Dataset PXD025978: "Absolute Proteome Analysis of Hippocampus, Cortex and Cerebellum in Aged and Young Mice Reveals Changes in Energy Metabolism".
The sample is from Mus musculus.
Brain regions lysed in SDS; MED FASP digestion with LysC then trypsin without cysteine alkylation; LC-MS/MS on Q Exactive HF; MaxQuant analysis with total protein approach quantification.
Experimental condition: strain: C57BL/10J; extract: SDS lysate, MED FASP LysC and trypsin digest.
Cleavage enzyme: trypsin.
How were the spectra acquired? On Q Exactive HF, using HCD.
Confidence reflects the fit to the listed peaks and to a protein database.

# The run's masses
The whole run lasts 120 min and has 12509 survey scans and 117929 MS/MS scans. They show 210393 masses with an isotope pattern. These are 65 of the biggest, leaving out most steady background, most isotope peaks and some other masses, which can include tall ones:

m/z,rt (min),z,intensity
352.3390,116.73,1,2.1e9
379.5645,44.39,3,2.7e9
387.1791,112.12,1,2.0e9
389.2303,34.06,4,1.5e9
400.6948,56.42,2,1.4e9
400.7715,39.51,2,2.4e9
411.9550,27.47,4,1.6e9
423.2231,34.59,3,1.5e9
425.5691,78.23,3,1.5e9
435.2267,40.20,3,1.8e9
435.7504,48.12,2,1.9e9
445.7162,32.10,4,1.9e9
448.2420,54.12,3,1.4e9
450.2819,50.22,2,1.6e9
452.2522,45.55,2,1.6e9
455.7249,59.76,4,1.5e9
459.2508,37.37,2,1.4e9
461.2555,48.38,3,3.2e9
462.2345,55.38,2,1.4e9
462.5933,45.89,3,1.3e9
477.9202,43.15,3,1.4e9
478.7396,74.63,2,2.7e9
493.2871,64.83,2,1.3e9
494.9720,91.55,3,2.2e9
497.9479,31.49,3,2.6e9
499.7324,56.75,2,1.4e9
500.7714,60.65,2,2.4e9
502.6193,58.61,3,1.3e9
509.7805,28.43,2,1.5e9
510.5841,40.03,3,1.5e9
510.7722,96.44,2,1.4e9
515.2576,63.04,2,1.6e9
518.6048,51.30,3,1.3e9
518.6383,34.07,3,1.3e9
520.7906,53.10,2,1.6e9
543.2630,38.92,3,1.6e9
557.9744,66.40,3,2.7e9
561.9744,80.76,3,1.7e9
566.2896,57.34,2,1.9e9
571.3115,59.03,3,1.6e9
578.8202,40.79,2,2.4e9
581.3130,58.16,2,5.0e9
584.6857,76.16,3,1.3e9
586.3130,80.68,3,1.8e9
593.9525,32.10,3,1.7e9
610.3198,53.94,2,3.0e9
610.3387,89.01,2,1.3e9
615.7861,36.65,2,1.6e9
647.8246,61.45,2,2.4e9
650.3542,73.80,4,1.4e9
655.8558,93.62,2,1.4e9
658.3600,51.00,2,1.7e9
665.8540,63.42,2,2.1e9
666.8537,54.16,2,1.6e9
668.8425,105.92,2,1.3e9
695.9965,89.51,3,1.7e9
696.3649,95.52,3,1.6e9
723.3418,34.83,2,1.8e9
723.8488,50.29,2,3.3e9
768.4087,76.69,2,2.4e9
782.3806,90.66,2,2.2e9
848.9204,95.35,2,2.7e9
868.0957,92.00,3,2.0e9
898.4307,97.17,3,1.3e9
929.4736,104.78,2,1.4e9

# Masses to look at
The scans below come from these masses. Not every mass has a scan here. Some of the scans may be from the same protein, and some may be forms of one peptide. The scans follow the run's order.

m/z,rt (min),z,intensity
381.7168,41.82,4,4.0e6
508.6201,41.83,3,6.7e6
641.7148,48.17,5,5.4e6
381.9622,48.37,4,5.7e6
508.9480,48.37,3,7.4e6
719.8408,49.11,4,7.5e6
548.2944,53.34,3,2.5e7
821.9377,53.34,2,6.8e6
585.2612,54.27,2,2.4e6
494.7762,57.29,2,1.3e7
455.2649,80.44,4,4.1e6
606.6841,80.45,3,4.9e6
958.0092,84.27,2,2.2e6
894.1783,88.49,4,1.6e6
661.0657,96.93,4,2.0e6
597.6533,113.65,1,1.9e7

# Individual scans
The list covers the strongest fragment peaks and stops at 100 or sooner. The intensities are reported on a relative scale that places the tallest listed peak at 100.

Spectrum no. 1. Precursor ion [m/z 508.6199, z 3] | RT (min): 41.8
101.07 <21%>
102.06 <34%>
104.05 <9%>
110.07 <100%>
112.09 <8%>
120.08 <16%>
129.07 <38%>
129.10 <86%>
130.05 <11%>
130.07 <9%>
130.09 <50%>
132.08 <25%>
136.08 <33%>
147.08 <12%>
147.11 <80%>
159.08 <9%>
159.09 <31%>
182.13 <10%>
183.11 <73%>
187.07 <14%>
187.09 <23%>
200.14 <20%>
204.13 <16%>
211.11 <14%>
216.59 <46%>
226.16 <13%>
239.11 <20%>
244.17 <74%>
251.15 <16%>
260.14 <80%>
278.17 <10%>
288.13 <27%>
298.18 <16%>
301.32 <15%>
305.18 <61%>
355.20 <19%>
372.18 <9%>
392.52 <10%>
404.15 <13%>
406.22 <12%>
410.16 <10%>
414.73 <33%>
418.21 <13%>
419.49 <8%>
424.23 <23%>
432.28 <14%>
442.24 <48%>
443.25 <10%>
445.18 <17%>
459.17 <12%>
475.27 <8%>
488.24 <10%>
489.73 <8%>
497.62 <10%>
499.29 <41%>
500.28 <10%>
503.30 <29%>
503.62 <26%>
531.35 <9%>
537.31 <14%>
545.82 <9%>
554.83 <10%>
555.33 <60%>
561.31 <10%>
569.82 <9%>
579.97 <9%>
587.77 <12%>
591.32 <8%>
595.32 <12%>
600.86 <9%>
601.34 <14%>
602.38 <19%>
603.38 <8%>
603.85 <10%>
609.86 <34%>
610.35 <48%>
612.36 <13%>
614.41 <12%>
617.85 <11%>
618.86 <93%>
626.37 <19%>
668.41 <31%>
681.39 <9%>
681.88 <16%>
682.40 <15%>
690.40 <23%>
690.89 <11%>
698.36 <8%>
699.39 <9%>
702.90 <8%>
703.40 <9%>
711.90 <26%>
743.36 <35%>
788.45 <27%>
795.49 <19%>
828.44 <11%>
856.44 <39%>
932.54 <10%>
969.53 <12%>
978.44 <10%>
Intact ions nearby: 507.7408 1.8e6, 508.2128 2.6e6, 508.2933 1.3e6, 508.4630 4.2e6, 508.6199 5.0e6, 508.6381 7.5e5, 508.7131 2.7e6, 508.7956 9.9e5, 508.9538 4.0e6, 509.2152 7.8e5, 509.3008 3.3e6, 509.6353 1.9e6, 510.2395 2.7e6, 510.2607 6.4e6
What each peak is: 147.11 (y1 +K); 204.13 (y2 +G); 305.18 (y3 +T); 442.24 (y4 +H); 555.33 (y5 +L); 278.17 (y5²⁺); 668.41 (y6 +I); 554.83 (y10²⁺); 618.86 (y11²⁺ +Q); 711.90 (y12²⁺ +W); 288.13 (b2 +TW); 743.36 (b6); 372.18 (b6²⁺); 856.44 (b7 +L); 969.53 (b8 +I); 129.10 (y1-H2O); 130.09 (y1-NH3); 424.23 (y4-H2O); 537.31 (y5-H2O); 609.86 (y11-H2O²⁺); 610.35 (y11-NH3²⁺); 702.90 (y12-H2O²⁺); 703.40 (y12-NH3²⁺); 260.14 (a2); 828.44 (a7); 159.08 (internal TG); 239.11 (internal HT); 251.15 (internal LH); 101.07 (imm. Q); 110.07 (imm. H); 112.09 (imm. R-NH3); 159.09 (imm. W)
Likeliest peptide: TWQRNGLILHTGK (firm)
Protein: Neurexin-3 (Nrxn3, Q6P9K9)

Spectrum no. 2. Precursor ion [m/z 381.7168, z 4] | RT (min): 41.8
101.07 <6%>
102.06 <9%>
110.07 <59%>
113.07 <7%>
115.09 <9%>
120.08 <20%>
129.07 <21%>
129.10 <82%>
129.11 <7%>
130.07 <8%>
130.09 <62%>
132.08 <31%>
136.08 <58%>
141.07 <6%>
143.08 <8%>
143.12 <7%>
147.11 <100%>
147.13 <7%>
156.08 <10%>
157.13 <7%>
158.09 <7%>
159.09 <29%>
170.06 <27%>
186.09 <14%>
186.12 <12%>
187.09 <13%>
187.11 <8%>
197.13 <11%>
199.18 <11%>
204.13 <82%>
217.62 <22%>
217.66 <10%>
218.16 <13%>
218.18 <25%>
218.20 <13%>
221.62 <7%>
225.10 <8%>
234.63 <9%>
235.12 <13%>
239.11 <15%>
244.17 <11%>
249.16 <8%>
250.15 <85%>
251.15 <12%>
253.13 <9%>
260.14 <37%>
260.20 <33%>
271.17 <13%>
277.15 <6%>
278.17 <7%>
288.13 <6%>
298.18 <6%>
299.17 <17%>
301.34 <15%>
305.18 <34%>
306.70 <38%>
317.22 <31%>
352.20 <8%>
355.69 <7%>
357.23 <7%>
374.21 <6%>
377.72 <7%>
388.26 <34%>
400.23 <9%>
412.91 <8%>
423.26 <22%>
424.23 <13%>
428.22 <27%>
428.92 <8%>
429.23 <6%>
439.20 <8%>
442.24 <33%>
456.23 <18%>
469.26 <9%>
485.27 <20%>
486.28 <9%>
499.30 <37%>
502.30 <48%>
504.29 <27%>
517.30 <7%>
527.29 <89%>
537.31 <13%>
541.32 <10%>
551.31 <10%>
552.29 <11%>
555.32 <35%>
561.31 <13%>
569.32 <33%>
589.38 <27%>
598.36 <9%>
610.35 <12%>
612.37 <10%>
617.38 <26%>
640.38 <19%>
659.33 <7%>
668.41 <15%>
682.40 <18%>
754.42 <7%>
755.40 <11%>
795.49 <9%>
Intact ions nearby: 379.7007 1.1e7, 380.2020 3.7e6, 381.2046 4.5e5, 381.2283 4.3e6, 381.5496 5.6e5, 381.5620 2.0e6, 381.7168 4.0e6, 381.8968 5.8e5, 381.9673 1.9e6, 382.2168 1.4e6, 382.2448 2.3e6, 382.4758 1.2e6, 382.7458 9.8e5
Same neutral mass as scan 1, in a different charge state and at about the same time. Recurring here: that scan's b2, y1, y2, y3, y4, y5, y5²⁺ and y6.
What each peak is: 147.11 (y1 +K); 204.13 (y2 +G); 305.18 (y3 +T); 442.24 (y4 +H); 221.62 (y4²⁺); 555.32 (y5 +L); 278.17 (y5²⁺); 668.41 (y6 +I); 412.91 (y11³⁺); 288.13 (b2 +TW); 485.27 (b8²⁺); 129.10 (y1-H2O); 130.09 (y1-NH3); 186.12 (y2-H2O); 187.11 (y2-NH3); 424.23 (y4-H2O); 537.31 (y5-H2O); 610.35 (y11-NH3²⁺); 260.14 (a2); 352.20 (internal LHT); 101.07 (imm. Q); 110.07 (imm. H); 129.11 (imm. R); 159.09 (imm. W)
Likeliest peptide: TWQRNGLILHTGK (firm)
Protein: Neurexin-3 (Nrxn3, Q6P9K9)
Probable second peptide in the scan: AAREVLNALGK (3+, m/z 381.23): 143.08 (b2); 317.22 (y3); 388.26 (y4); 502.30 (y5); 527.29 (b5); 640.38 (b6); 754.42 (b7)

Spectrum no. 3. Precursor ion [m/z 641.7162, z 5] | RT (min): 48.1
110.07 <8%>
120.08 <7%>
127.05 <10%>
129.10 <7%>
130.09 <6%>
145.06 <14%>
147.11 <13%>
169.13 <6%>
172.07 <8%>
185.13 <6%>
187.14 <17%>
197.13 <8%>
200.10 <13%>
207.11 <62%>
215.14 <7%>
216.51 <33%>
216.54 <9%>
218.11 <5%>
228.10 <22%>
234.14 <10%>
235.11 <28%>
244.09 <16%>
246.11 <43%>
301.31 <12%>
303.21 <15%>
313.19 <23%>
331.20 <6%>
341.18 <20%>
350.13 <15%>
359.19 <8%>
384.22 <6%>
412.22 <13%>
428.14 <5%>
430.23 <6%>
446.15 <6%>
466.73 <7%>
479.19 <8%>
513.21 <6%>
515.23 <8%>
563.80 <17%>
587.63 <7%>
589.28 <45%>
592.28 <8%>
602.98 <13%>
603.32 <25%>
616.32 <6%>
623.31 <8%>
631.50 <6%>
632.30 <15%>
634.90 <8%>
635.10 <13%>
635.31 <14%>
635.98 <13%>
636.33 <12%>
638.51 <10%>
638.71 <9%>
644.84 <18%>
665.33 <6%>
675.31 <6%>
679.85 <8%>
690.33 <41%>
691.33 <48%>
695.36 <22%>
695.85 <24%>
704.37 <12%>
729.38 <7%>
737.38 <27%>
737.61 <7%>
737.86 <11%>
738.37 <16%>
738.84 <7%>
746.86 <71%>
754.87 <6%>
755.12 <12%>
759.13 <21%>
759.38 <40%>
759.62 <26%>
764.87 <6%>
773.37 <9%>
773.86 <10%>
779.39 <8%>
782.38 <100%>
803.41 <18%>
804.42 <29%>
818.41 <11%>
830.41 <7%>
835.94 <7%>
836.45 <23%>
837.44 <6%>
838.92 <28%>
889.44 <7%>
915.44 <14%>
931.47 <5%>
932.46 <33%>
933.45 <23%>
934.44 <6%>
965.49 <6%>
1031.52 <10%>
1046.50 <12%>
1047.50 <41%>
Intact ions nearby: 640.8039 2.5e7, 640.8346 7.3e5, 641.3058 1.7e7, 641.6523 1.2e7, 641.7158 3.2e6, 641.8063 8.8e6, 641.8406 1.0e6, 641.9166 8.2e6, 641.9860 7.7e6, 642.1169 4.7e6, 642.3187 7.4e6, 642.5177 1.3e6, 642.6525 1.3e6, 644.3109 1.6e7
What each peak is: 147.11 (y1 +K); 623.31 (y11²⁺); 679.85 (y12²⁺ +I); 729.38 (y13²⁺ +V); 835.94 (y15²⁺ +NV); 603.32 (y16³⁺ +H); 665.33 (y17³⁺ +W); 172.07 (b2 +GN); 129.10 (y1-H2O); 130.09 (y1-NH3); 341.18 (y6-H2O²⁺); 513.21 (b5-NH3); 110.07 (imm. H)
Likeliest peptide: GNSDRPLNDNQWHNVVITRDSSNTHSLK (good)
Protein: Neurexin-3 (Nrxn3, Q6P9K9)
Probable second peptide in the scan: SFDQLTPEESK (2+, m/z 640.80): 234.14 (y2); 235.11 (b2); 350.13 (b3); 589.28 (y5); 690.33 (y6); 803.41 (y7); 931.47 (y8); 1046.50 (y9)

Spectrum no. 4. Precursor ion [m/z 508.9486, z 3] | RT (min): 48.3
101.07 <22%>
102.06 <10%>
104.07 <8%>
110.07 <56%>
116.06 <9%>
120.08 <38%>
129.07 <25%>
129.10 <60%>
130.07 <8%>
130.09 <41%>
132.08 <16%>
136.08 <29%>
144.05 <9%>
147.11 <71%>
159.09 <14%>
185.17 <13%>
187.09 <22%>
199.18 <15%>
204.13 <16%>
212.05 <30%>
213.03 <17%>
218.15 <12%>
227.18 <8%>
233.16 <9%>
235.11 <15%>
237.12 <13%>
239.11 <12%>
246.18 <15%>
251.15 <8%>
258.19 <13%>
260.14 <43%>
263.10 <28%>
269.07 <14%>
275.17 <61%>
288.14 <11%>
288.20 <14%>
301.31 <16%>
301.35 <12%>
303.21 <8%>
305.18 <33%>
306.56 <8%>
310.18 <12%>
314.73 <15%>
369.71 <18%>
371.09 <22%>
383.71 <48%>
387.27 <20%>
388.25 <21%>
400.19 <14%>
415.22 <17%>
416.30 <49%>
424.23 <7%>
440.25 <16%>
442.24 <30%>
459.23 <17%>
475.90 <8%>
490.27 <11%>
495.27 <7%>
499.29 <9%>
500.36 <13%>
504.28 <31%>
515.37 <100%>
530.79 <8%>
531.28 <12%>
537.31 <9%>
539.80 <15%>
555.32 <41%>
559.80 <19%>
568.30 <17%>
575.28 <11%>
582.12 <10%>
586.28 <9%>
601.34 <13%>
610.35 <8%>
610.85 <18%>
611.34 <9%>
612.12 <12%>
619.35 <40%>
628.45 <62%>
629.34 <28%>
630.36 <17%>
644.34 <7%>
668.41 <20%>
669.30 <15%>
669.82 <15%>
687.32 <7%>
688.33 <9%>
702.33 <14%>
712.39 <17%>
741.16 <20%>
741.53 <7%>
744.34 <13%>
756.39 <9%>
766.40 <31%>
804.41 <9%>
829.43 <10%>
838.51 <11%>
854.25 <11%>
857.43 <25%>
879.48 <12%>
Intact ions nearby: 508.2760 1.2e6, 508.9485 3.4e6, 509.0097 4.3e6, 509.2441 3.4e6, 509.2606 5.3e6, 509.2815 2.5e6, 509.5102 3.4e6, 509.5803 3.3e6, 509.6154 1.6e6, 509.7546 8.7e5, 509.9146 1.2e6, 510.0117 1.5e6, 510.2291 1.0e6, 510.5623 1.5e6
Compared with scan 2, the neutral mass is about 0.99 Da heavier. The peaks in common include scan 2's b2, y1, y2, y3, y4, y5 and y6.
What each peak is: 147.11 (y1 +K); 204.13 (y2 +G); 305.18 (y3 +T); 442.24 (y4 +H); 555.32 (y5 +L); 668.41 (y6 +I); 838.51 (y8 +GL); 619.35 (y11²⁺ +QRN(+0.98)); 712.39 (y12²⁺ +W); 288.14 (b2 +TW); 687.32 (b5 +QRN(+0.98)); 744.34 (b6 +G); 857.43 (b7 +L); 129.10 (y1-H2O); 130.09 (y1-NH3); 424.23 (y4-H2O); 537.31 (y5-H2O); 610.35 (y11-H2O²⁺); 610.85 (y11-NH3²⁺); 260.14 (a2); 829.43 (a7); 400.19 (internal QRN(+0.98)); 586.28 (internal WQRN(+0.98)); 101.07 (imm. Q); 110.07 (imm. H); 159.09 (imm. W)
Likeliest peptide: TWQRN(+0.98)GLILHTGK (firm)
Protein: Neurexin-3 (Nrxn3, Q6P9K9)

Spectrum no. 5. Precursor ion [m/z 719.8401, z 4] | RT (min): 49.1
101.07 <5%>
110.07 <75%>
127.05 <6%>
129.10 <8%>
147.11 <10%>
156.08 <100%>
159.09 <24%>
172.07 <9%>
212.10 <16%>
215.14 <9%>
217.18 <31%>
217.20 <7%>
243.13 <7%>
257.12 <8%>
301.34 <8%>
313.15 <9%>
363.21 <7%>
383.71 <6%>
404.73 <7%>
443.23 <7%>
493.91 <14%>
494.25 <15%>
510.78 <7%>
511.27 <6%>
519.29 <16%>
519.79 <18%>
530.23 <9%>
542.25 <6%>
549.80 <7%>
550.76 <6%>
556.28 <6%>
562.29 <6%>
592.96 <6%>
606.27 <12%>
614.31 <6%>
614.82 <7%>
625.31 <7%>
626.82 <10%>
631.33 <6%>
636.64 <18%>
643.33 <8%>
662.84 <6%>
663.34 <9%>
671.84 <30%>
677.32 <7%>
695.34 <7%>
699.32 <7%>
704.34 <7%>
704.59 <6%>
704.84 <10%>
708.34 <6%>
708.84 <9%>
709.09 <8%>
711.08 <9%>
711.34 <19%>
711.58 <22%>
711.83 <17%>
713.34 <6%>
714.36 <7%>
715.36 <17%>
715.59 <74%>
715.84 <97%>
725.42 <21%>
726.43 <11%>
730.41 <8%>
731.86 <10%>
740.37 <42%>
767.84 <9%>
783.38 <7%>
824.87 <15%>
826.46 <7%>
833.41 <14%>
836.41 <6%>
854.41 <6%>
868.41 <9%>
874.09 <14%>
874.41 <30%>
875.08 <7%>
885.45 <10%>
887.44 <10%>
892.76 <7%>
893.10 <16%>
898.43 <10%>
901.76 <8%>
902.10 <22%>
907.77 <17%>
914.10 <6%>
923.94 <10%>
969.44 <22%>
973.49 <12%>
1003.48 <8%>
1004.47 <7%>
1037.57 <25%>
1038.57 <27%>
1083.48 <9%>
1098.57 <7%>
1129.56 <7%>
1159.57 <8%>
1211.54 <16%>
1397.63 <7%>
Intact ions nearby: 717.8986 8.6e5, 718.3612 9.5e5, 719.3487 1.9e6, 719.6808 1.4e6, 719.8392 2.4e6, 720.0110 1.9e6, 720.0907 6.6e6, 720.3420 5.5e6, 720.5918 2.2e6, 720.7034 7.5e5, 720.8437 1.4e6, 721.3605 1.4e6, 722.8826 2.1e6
Compared with scan 3, this peptide measures about 328.21 Da lighter. Recurring here: scan 3's b2. Shifted by that mass, divided by the ion's charge: scan 3's y15²⁺ to 671.84 (y12²⁺ here), y16³⁺ to 493.91 (y13³⁺ here).
What each peak is: 156.08 (y1 +H); 257.12 (y2 +T); 1129.56 (y10); 614.82 (y11²⁺ +V); 671.84 (y12²⁺ +N); 493.91 (y13³⁺ +H); 833.41 (y14²⁺ +W); 636.64 (y16³⁺ +NQ); 172.07 (b2 +GN); 530.23 (b5 +SDR); 740.37 (b7 +PL); 854.41 (b8 +N); 969.44 (b9 +D); 1083.48 (b10 +N); 542.25 (b10²⁺); 1211.54 (b11 +Q); 606.27 (b11²⁺); 1397.63 (b12 +W); 699.32 (b12²⁺); 767.84 (b13²⁺ +H); 824.87 (b14²⁺ +N); 874.41 (b15²⁺ +V); 923.94 (b16²⁺ +V); 874.09 (b23³⁺); 907.77 (b24³⁺ +T); 556.28 (y10-H2O²⁺); 662.84 (y12-H2O²⁺); 663.34 (y12-NH3²⁺); 731.86 (y13-NH3²⁺); 836.41 (b8-H2O); 715.59 (precursor-NH3⁴⁺); 215.14 (internal IT); 101.07 (imm. Q); 110.07 (imm. H); 159.09 (imm. W); 494.25 (y13³⁺ 13C); 715.84 (precursor-NH3⁴⁺ 13C)
Likeliest peptide: GNSDRPLNDNQWHNVVITRDSSNTH (firm)
Protein: Neurexin-3 (Nrxn3, Q6P9K9)

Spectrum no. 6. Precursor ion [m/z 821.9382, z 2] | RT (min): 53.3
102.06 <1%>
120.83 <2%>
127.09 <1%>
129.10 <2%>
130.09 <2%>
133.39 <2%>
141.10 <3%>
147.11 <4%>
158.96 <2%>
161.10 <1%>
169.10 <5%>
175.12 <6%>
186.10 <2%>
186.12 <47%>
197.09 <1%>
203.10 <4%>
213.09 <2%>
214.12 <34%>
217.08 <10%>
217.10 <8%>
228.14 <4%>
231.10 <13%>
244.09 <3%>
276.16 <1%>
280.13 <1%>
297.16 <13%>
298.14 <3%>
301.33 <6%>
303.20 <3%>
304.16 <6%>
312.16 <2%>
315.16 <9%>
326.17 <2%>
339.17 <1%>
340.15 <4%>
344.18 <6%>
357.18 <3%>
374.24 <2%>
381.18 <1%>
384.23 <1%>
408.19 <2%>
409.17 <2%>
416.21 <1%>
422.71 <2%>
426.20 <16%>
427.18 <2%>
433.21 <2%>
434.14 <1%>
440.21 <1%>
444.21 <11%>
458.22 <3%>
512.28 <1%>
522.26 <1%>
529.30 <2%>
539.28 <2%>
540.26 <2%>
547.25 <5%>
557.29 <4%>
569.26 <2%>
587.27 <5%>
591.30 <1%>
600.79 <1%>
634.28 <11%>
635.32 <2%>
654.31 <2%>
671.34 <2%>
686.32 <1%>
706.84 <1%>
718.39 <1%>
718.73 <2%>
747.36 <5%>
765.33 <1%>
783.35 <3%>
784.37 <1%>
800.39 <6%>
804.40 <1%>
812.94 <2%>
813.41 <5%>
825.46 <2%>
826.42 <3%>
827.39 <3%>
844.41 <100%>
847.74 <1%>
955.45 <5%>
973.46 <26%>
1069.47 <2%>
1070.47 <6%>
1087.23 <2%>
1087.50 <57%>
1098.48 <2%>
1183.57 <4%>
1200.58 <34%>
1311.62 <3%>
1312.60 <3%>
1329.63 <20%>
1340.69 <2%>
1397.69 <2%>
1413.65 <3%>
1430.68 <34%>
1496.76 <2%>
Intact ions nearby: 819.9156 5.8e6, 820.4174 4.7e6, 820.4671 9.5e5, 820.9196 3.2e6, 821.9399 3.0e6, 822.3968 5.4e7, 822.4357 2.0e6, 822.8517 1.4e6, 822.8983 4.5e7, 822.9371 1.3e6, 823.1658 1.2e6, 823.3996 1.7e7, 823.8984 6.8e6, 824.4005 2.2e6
What each peak is: 147.11 (y1 +K); 303.20 (y3 +GV); 374.24 (y4 +A); 228.14 (b2 +NI); 384.23 (b3 +R); 825.46 (b7); 635.32 (b11²⁺); 1340.69 (b12 +A); 1397.69 (b13 +G); 1496.76 (b14 +V); 129.10 (y1-H2O); 130.09 (y1-NH3); 557.29 (y11-H2O²⁺); 591.30 (b10-NH3²⁺); 812.94 (precursor-H2O²⁺); 813.41 (precursor-NH3²⁺); 102.06 (imm. E)
Likeliest peptide: NIRQLAEMQNAAGVK (good)
Protein: Neurexin-3 (Nrxn3, Q6P9K9)
Probable second peptide in the scan: NVTELNEPLSNEER (2+, m/z 822.40): 175.12 (y1); 214.12 (b2); 304.16 (y2); 315.16 (b3); 433.21 (y3); 444.21 (b4); 547.25 (y4); 634.28 (y5); 671.34 (b6); 747.36 (y6); 844.41 (y7); 973.46 (y8); 1087.50 (y9); 1200.58 (y10); 1329.63 (y11); 1430.68 (y12)

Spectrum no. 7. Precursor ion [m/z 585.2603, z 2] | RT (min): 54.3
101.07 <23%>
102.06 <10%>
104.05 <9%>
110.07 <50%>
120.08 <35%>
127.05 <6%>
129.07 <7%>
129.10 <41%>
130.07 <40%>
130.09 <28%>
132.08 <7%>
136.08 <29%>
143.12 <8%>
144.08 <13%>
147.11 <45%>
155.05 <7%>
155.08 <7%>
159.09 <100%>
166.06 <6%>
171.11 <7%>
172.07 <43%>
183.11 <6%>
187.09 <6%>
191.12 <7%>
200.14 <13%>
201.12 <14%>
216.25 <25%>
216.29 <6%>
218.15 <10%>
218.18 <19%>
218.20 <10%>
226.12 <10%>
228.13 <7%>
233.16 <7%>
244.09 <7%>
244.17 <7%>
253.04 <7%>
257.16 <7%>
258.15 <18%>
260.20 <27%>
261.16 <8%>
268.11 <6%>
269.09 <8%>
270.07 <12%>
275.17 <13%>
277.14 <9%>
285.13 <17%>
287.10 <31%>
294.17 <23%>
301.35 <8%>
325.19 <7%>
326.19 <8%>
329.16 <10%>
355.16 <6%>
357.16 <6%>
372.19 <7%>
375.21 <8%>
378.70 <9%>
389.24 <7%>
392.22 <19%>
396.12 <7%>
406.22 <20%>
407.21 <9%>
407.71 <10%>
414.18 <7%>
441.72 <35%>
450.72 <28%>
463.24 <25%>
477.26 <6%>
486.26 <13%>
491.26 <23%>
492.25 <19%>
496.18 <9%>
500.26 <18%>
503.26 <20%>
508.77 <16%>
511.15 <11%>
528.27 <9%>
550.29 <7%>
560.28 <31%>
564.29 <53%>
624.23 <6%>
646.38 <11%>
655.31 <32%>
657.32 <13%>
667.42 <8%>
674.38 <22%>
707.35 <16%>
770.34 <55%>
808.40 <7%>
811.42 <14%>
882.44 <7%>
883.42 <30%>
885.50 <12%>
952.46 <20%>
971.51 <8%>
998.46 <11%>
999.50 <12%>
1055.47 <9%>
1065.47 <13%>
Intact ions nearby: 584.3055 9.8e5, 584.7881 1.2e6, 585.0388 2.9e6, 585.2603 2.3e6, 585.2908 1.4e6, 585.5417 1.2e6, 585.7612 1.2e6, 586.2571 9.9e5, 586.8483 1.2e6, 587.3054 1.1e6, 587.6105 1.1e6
What each peak is: 147.11 (y1 +K); 260.20 (y2 +L); 389.24 (y3 +E); 492.25 (y4 +C); 655.31 (y5 +Y); 770.34 (y6 +D); 883.42 (y7 +I); 998.46 (y8 +D); 1055.47 (y9 +G); 172.07 (b2 +NG); 287.10 (b3 +D); 129.10 (y1-H2O); 130.09 (y1-NH3); 155.05 (b2-NH3); 269.09 (b3-H2O); 270.07 (b3-NH3); 144.08 (a2); 396.12 (internal YCE); 511.15 (internal DYCE); 102.06 (imm. E); 136.08 (imm. Y)
Likeliest peptide: NGDIDYCELK (firm)
Protein: Neurexin-3 (Nrxn3, Q6P9K9)
Probable second peptide in the scan: HRPHEVGSVQWAGSTFGPMQK (4+, m/z 584.79): 275.17 (y2); 294.17 (b2); 503.26 (y4); 560.28 (y5); 657.32 (b5); 707.35 (y6); 808.40 (y7); 952.46 (y9)

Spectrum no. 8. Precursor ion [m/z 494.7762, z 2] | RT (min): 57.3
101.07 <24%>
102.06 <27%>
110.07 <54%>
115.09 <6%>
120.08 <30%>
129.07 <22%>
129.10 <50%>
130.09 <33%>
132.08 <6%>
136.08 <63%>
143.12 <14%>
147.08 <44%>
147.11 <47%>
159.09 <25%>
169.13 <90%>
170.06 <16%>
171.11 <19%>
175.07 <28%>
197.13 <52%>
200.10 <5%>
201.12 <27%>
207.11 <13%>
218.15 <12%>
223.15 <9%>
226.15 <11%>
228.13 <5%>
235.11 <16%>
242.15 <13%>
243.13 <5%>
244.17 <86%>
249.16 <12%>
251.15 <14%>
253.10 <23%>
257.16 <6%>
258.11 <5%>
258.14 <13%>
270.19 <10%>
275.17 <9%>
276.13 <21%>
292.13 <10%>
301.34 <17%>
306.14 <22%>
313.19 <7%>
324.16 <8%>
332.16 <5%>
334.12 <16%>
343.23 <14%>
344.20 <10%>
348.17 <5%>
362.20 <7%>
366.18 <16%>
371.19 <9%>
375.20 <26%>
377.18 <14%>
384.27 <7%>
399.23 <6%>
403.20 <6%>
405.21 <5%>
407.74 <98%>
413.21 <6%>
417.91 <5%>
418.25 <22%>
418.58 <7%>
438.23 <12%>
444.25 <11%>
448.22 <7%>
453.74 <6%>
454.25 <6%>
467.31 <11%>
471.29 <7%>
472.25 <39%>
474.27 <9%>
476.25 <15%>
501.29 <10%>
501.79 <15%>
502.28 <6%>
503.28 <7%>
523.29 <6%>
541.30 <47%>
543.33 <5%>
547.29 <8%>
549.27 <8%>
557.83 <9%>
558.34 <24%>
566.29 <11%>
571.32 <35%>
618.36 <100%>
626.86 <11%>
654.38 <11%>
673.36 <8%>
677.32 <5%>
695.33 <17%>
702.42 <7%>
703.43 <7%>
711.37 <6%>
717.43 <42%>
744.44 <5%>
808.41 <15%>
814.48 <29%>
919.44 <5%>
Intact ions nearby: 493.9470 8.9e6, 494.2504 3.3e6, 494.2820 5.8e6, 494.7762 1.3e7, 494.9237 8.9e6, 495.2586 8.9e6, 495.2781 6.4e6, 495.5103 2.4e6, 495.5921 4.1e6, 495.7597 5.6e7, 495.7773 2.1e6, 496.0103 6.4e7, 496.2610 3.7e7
What each peak is: 147.11 (y1 +K); 244.17 (y2 +P); 343.23 (y3 +V); 471.29 (y4 +Q); 618.36 (y5 +F); 717.43 (y6 +V); 814.48 (y7 +P); 407.74 (y7²⁺); 175.07 (b2 +SS); 371.19 (b4 +PV); 129.10 (y1-H2O); 130.09 (y1-NH3); 226.15 (y2-H2O); 399.23 (y7-NH3²⁺); 147.08 (a2); 344.20 (internal PVF); 375.20 (internal VFQ); 472.25 (internal PVFQ); 474.27 (internal VFQV); 571.32 (internal PVFQV); 101.07 (imm. Q); 120.08 (imm. F)
Likeliest peptide: SSPVFQVPK (firm)
Protein: Predicted gene, 56451 (Gm56451, A0A338P6I9)
Probable second peptide in the scan: VAAYAAQLEQYQK (3+, m/z 494.92): 171.11 (b2); 242.15 (b3); 275.17 (y2); 405.21 (b4); 438.23 (y3); 476.25 (b5); 547.29 (b6); 566.29 (y4); 695.33 (y5); 808.41 (y6)

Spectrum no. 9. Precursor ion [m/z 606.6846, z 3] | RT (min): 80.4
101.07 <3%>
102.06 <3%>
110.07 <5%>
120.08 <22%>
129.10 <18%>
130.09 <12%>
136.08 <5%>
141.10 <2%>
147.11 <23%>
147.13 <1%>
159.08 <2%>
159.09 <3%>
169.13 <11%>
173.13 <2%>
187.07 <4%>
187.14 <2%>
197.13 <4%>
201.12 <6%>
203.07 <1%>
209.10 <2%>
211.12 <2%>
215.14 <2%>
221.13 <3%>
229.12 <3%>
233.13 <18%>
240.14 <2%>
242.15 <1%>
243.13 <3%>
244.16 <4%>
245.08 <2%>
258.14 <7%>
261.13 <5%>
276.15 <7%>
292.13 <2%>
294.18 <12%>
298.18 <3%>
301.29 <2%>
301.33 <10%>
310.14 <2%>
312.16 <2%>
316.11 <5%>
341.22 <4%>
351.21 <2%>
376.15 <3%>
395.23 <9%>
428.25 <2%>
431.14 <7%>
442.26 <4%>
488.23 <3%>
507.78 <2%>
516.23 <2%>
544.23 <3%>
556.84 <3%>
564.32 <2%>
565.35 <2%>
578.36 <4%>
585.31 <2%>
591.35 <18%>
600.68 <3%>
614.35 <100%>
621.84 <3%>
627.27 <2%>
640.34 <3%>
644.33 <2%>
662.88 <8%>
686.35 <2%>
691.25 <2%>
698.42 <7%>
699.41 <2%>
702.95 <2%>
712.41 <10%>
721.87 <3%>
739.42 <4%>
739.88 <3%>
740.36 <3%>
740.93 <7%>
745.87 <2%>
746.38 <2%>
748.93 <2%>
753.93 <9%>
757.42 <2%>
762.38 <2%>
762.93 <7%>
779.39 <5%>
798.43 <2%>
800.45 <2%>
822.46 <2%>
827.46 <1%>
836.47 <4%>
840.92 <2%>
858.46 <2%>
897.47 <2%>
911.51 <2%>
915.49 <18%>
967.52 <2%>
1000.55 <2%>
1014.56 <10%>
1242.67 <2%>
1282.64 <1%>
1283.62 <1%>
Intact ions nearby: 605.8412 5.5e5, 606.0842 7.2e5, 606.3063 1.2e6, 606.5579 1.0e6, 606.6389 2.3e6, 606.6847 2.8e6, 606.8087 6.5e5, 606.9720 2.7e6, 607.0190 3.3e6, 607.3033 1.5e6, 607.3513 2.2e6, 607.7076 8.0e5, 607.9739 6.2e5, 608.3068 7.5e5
What each peak is: 147.11 (y1 +K); 294.18 (y2 +F); 395.23 (y3 +T); 591.35 (y5 +PV); 351.21 (b6²⁺); 556.84 (b10²⁺); 614.35 (b11²⁺ +D); 662.88 (b12²⁺ +P); 712.41 (b13²⁺ +V); 762.93 (b14²⁺ +T); 836.47 (b15²⁺ +F); 129.10 (y1-H2O); 130.09 (y1-NH3); 211.12 (b2-NH3); 798.43 (b7-NH3); 911.51 (b8-NH3); 753.93 (b14-H2O²⁺); 827.46 (b15-H2O²⁺); 600.68 (precursor-H2O³⁺); 159.08 (internal AD-CO); 169.13 (internal PV-CO); 173.13 (internal VT-CO); 187.07 (internal AD); 197.13 (internal PV); 201.12 (internal VT); 298.18 (internal PVT); 312.16 (internal DPV); 341.22 (internal NII); 120.08 (imm. F)
Likeliest peptide: ARFGLRNIIADPVTFK (good)
Protein: Neurexin-3 (Nrxn3, Q6P9K9)

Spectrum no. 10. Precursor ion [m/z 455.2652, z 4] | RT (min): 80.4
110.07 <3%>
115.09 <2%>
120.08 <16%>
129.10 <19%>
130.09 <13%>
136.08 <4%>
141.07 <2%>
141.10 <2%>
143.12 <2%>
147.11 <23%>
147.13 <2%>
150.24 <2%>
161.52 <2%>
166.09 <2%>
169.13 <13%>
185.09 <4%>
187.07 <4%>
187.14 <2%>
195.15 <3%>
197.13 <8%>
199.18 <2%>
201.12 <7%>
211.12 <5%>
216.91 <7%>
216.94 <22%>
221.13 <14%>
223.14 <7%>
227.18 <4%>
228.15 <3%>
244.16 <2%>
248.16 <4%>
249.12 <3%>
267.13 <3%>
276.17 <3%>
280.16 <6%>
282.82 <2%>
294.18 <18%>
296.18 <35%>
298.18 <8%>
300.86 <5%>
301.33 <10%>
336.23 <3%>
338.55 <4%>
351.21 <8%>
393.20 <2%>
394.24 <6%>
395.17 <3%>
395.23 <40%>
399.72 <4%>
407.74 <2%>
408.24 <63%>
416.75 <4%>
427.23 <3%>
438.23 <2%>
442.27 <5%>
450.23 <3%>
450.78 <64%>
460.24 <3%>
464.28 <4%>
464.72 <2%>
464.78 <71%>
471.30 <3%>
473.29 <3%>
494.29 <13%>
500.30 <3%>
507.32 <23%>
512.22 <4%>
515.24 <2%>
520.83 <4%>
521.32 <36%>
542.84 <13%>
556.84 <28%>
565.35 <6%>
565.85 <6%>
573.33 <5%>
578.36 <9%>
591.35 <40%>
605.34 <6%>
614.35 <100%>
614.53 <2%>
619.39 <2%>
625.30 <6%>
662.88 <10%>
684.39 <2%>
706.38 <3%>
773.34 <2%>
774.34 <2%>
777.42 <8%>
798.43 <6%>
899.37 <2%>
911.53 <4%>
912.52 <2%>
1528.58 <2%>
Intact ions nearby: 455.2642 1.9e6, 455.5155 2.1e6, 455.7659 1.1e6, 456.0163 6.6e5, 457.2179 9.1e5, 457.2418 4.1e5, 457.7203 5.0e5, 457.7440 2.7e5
The same neutral mass as scan 9, in a different charge state and at about the same time. Recurring here: that scan's b6²⁺, b10²⁺, b11²⁺, b12²⁺, y1, y2, y3 and y5.
What each peak is: 147.11 (y1 +K); 294.18 (y2 +F); 395.23 (y3 +T); 494.29 (y4 +V); 591.35 (y5 +P); 296.18 (y5²⁺); 706.38 (y6 +D); 777.42 (y7 +A); 228.15 (b2 +AR); 351.21 (b6²⁺); 408.24 (b7²⁺ +N); 464.78 (b8²⁺ +I); 521.32 (b9²⁺ +I); 556.84 (b10²⁺ +A); 614.35 (b11²⁺ +D); 662.88 (b12²⁺ +P); 129.10 (y1-H2O); 130.09 (y1-NH3); 276.17 (y2-H2O); 211.12 (b2-NH3); 798.43 (b7-NH3); 399.72 (b7-NH3²⁺); 911.53 (b8-NH3); 605.34 (b11-H2O²⁺); 169.13 (internal PV-CO); 187.07 (internal AD); 197.13 (internal PV); 199.18 (internal II-CO); 201.12 (internal VT); 221.13 (internal TF-CO); 227.18 (internal II); 249.12 (internal TF); 280.16 (internal PVT-H2O); 298.18 (internal PVT); 120.08 (imm. F)
Likeliest peptide: ARFGLRNIIADPVTFK (firm)
Protein: Neurexin-3 (Nrxn3, Q6P9K9)

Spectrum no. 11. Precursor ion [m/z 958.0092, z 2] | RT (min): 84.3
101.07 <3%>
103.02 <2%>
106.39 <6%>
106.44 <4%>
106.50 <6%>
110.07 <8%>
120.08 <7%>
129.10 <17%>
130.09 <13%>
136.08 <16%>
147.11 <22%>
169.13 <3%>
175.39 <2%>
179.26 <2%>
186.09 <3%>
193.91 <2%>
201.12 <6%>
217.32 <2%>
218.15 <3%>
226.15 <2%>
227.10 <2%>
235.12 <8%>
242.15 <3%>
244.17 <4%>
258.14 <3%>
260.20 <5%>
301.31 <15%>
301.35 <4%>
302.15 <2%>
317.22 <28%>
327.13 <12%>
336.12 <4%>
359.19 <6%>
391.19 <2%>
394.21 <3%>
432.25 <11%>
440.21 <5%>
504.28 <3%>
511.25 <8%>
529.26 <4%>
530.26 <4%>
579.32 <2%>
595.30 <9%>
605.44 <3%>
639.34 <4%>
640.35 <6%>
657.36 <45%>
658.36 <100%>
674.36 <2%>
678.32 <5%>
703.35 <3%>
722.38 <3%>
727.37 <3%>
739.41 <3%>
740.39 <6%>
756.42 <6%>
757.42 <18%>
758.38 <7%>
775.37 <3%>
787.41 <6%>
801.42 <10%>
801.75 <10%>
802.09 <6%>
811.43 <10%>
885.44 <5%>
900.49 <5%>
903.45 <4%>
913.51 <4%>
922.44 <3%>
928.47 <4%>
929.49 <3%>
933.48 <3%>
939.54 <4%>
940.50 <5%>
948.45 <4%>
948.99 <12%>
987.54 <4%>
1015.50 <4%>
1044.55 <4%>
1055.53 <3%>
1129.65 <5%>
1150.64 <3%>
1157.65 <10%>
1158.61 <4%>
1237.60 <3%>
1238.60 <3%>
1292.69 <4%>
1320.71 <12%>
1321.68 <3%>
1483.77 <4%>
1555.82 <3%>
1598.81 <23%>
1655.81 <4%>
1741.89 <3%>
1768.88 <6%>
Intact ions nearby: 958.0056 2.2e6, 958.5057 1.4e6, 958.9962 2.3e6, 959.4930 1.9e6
What each peak is: 147.11 (y1 +K); 260.20 (y2 +L); 317.22 (y3 +G); 432.25 (y4 +D); 595.30 (y5 +Y); 758.38 (y6 +Y); 928.47 (y8 +GL); 1015.50 (y9 +S); 929.49 (y16²⁺); 787.41 (b7); 900.49 (b8 +L); 987.54 (b9 +S); 1044.55 (b10 +G); 1157.65 (b11 +L); 579.32 (b11²⁺); 1320.71 (b12 +Y); 1483.77 (b13 +Y); 1598.81 (b14 +D); 1655.81 (b15 +G); 1768.88 (b16 +L); 129.10 (y1-H2O); 130.09 (y1-NH3); 1129.65 (a11); 948.99 (precursor-H2O²⁺); 258.14 (internal LSG); 336.12 (internal YDG); 440.21 (internal LYY); 101.07 (imm. Q); 120.08 (imm. F); 136.08 (imm. Y)
Likeliest peptide: GRLFQGQLSGLYYDGLK (firm)
Protein: Neurexin-3 (Nrxn3, Q6P9K9)

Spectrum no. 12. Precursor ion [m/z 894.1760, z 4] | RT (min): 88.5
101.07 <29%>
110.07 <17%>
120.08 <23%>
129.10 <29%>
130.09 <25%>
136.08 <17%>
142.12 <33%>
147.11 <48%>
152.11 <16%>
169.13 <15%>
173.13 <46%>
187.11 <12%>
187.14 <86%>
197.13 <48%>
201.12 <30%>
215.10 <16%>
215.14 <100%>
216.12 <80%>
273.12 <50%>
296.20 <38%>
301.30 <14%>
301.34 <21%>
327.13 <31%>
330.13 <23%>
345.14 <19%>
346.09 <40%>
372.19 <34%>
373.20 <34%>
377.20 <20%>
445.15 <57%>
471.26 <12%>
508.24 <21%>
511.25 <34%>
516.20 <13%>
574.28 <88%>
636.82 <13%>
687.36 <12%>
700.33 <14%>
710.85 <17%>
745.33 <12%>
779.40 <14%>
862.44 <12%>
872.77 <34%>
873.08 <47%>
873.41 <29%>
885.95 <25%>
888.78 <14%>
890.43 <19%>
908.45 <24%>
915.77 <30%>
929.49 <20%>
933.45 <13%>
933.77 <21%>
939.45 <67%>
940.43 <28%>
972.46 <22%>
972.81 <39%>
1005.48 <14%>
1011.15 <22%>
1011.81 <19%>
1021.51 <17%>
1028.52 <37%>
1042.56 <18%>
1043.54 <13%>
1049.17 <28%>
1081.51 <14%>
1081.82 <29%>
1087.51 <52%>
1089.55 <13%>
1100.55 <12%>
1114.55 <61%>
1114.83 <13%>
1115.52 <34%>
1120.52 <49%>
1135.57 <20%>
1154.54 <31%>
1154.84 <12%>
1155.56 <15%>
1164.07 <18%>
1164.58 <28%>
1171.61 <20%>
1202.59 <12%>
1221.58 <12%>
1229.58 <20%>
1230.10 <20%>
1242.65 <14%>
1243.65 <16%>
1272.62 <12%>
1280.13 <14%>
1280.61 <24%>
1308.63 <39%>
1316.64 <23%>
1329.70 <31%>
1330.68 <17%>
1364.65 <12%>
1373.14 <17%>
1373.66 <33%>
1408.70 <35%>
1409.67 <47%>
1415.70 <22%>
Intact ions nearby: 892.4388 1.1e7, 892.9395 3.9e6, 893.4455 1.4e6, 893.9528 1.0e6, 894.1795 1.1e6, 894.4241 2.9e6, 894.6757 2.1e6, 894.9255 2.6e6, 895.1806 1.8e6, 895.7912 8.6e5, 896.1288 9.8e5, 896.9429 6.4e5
What each peak is: 147.11 (y1 +K); 377.20 (y3 +TE); 508.24 (y4 +M); 779.40 (y7 +TGI); 908.45 (y8 +E); 1021.51 (y9 +I); 1135.57 (y10 +N); 1272.62 (y11 +H); 636.82 (y11²⁺); 1028.52 (y17²⁺); 1114.55 (y19²⁺ +GD); 1164.07 (y20²⁺ +V); 1229.58 (y21²⁺ +M); 1280.13 (y22²⁺ +T); 1308.63 (y23²⁺ +G); 872.77 (y23³⁺); 1373.14 (y24²⁺ +E); 915.77 (y24³⁺); 1408.70 (y25²⁺ +A); 939.45 (y25³⁺); 972.46 (y26³⁺ +V); 1049.17 (y28³⁺ +DD); 1087.51 (y29³⁺ +D); 1120.52 (y30³⁺ +V); 215.14 (b2 +LT); 129.10 (y1-H2O); 130.09 (y1-NH3); 890.43 (y8-H2O); 1155.56 (y20-NH3²⁺); 1364.65 (y24-NH3²⁺); 197.13 (b2-H2O); 296.20 (b3-H2O); 940.43 (b9-H2O); 187.14 (a2); 173.13 (internal TV-CO); 187.11 (internal VD-CO); 201.12 (internal TV); 215.10 (internal VD); 330.13 (internal VDD); 346.09 (internal DDD); 445.15 (internal VDDD); 110.07 (imm. H); 120.08 (imm. F)
Likeliest peptide: LTVDDDVAEGTMVGDHTRLEFHNIETGIMTEK (firm)
Protein: Neurexin-3 (Nrxn3, Q6P9K9)

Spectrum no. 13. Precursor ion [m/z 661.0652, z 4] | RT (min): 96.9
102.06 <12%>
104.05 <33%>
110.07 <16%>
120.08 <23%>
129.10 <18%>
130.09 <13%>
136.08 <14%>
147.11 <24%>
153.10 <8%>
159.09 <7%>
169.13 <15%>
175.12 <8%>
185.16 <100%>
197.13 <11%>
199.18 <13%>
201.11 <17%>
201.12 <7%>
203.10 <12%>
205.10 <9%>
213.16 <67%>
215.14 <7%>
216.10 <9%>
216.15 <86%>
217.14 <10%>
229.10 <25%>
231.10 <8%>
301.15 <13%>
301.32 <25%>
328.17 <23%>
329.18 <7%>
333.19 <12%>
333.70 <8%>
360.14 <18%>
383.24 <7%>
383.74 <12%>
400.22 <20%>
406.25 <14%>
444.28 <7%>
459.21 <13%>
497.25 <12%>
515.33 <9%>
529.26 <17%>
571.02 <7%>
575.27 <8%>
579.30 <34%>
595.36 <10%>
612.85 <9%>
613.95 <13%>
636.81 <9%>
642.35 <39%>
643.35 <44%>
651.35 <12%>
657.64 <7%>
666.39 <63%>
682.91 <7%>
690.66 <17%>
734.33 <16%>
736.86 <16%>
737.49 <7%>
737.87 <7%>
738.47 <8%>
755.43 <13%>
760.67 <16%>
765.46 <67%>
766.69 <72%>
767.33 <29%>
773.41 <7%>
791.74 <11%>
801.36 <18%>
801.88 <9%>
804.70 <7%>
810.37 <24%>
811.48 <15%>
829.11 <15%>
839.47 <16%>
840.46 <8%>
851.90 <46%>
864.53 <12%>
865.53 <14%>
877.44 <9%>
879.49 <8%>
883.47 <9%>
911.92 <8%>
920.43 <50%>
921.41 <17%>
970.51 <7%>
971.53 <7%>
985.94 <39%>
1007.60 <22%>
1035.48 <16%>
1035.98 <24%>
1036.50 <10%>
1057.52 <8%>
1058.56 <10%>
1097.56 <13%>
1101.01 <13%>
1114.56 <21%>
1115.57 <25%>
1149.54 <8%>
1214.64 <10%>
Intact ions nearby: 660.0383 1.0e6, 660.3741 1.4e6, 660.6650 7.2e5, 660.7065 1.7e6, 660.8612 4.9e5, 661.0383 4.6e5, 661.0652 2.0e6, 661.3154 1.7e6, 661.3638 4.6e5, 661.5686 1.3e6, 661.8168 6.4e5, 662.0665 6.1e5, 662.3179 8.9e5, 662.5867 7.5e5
What each peak is: 175.12 (y1 +R); 579.30 (y9²⁺); 636.81 (y10²⁺ +D); 736.86 (y12²⁺ +AE); 801.36 (y13²⁺ +E); 851.90 (y14²⁺ +T); 920.43 (y15²⁺ +H); 613.95 (y15³⁺); 985.94 (y16²⁺ +M); 657.64 (y16³⁺); 1035.48 (y17²⁺ +V); 690.66 (y17³⁺); 1101.01 (y18²⁺ +M); 734.33 (y18³⁺); 1149.54 (y19²⁺ +P); 766.69 (y19³⁺); 575.27 (y19⁴⁺); 810.37 (y20³⁺ +M); 213.16 (b2 +VI); 911.92 (y15-NH3²⁺); 185.16 (a2); 328.17 (internal PMV); 360.14 (internal MPM); 459.21 (internal MPMV); 102.06 (imm. E); 104.05 (imm. M); 110.07 (imm. H); 120.08 (imm. F); 1035.98 (y17²⁺ 13C)
Likeliest peptide: VIMPMVMHTEAEDVSFRFMSQR (firm)
Protein: Neurexin-3 (Nrxn3, Q6P9K9)

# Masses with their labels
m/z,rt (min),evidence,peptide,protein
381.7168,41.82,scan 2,TWQRNGLILHTGK,Nrxn3
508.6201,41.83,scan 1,TWQRNGLILHTGK,Nrxn3
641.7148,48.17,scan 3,GNSDRPLNDNQWHNVVITRDSSNTHSLK,Nrxn3
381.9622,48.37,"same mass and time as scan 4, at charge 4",TWQRN(+0.98)GLILHTGK,Nrxn3
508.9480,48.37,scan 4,TWQRN(+0.98)GLILHTGK,Nrxn3
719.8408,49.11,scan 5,GNSDRPLNDNQWHNVVITRDSSNTH,Nrxn3
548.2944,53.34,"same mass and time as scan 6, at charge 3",NIRQLAEMQNAAGVK,Nrxn3
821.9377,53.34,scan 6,NIRQLAEMQNAAGVK,Nrxn3
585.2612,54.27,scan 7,NGDIDYCELK,Nrxn3
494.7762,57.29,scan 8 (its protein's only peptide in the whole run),SSPVFQVPK,"Predicted gene, 56451 (A0A338P6I9) (rests on one peptide)"
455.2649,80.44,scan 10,ARFGLRNIIADPVTFK,Nrxn3
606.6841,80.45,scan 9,ARFGLRNIIADPVTFK,Nrxn3
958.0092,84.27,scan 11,GRLFQGQLSGLYYDGLK,Nrxn3
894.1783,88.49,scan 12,LTVDDDVAEGTMVGDHTRLEFHNIETGIMTEK,Nrxn3
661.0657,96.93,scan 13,VIMPMVMHTEAEDVSFRFMSQR,Nrxn3
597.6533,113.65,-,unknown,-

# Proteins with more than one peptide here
- Scans 1, 2, 3, 4, 5, 6, 7, 9, 10, 11, 12 and 13: 9 peptides of Neurexin-3 (Nrxn3, Q6P9K9). These scans cover residues 289-301, 622-636, 696-717, 790-821, 851-876, 943-970 and 1256-1272 of its 1571 residues.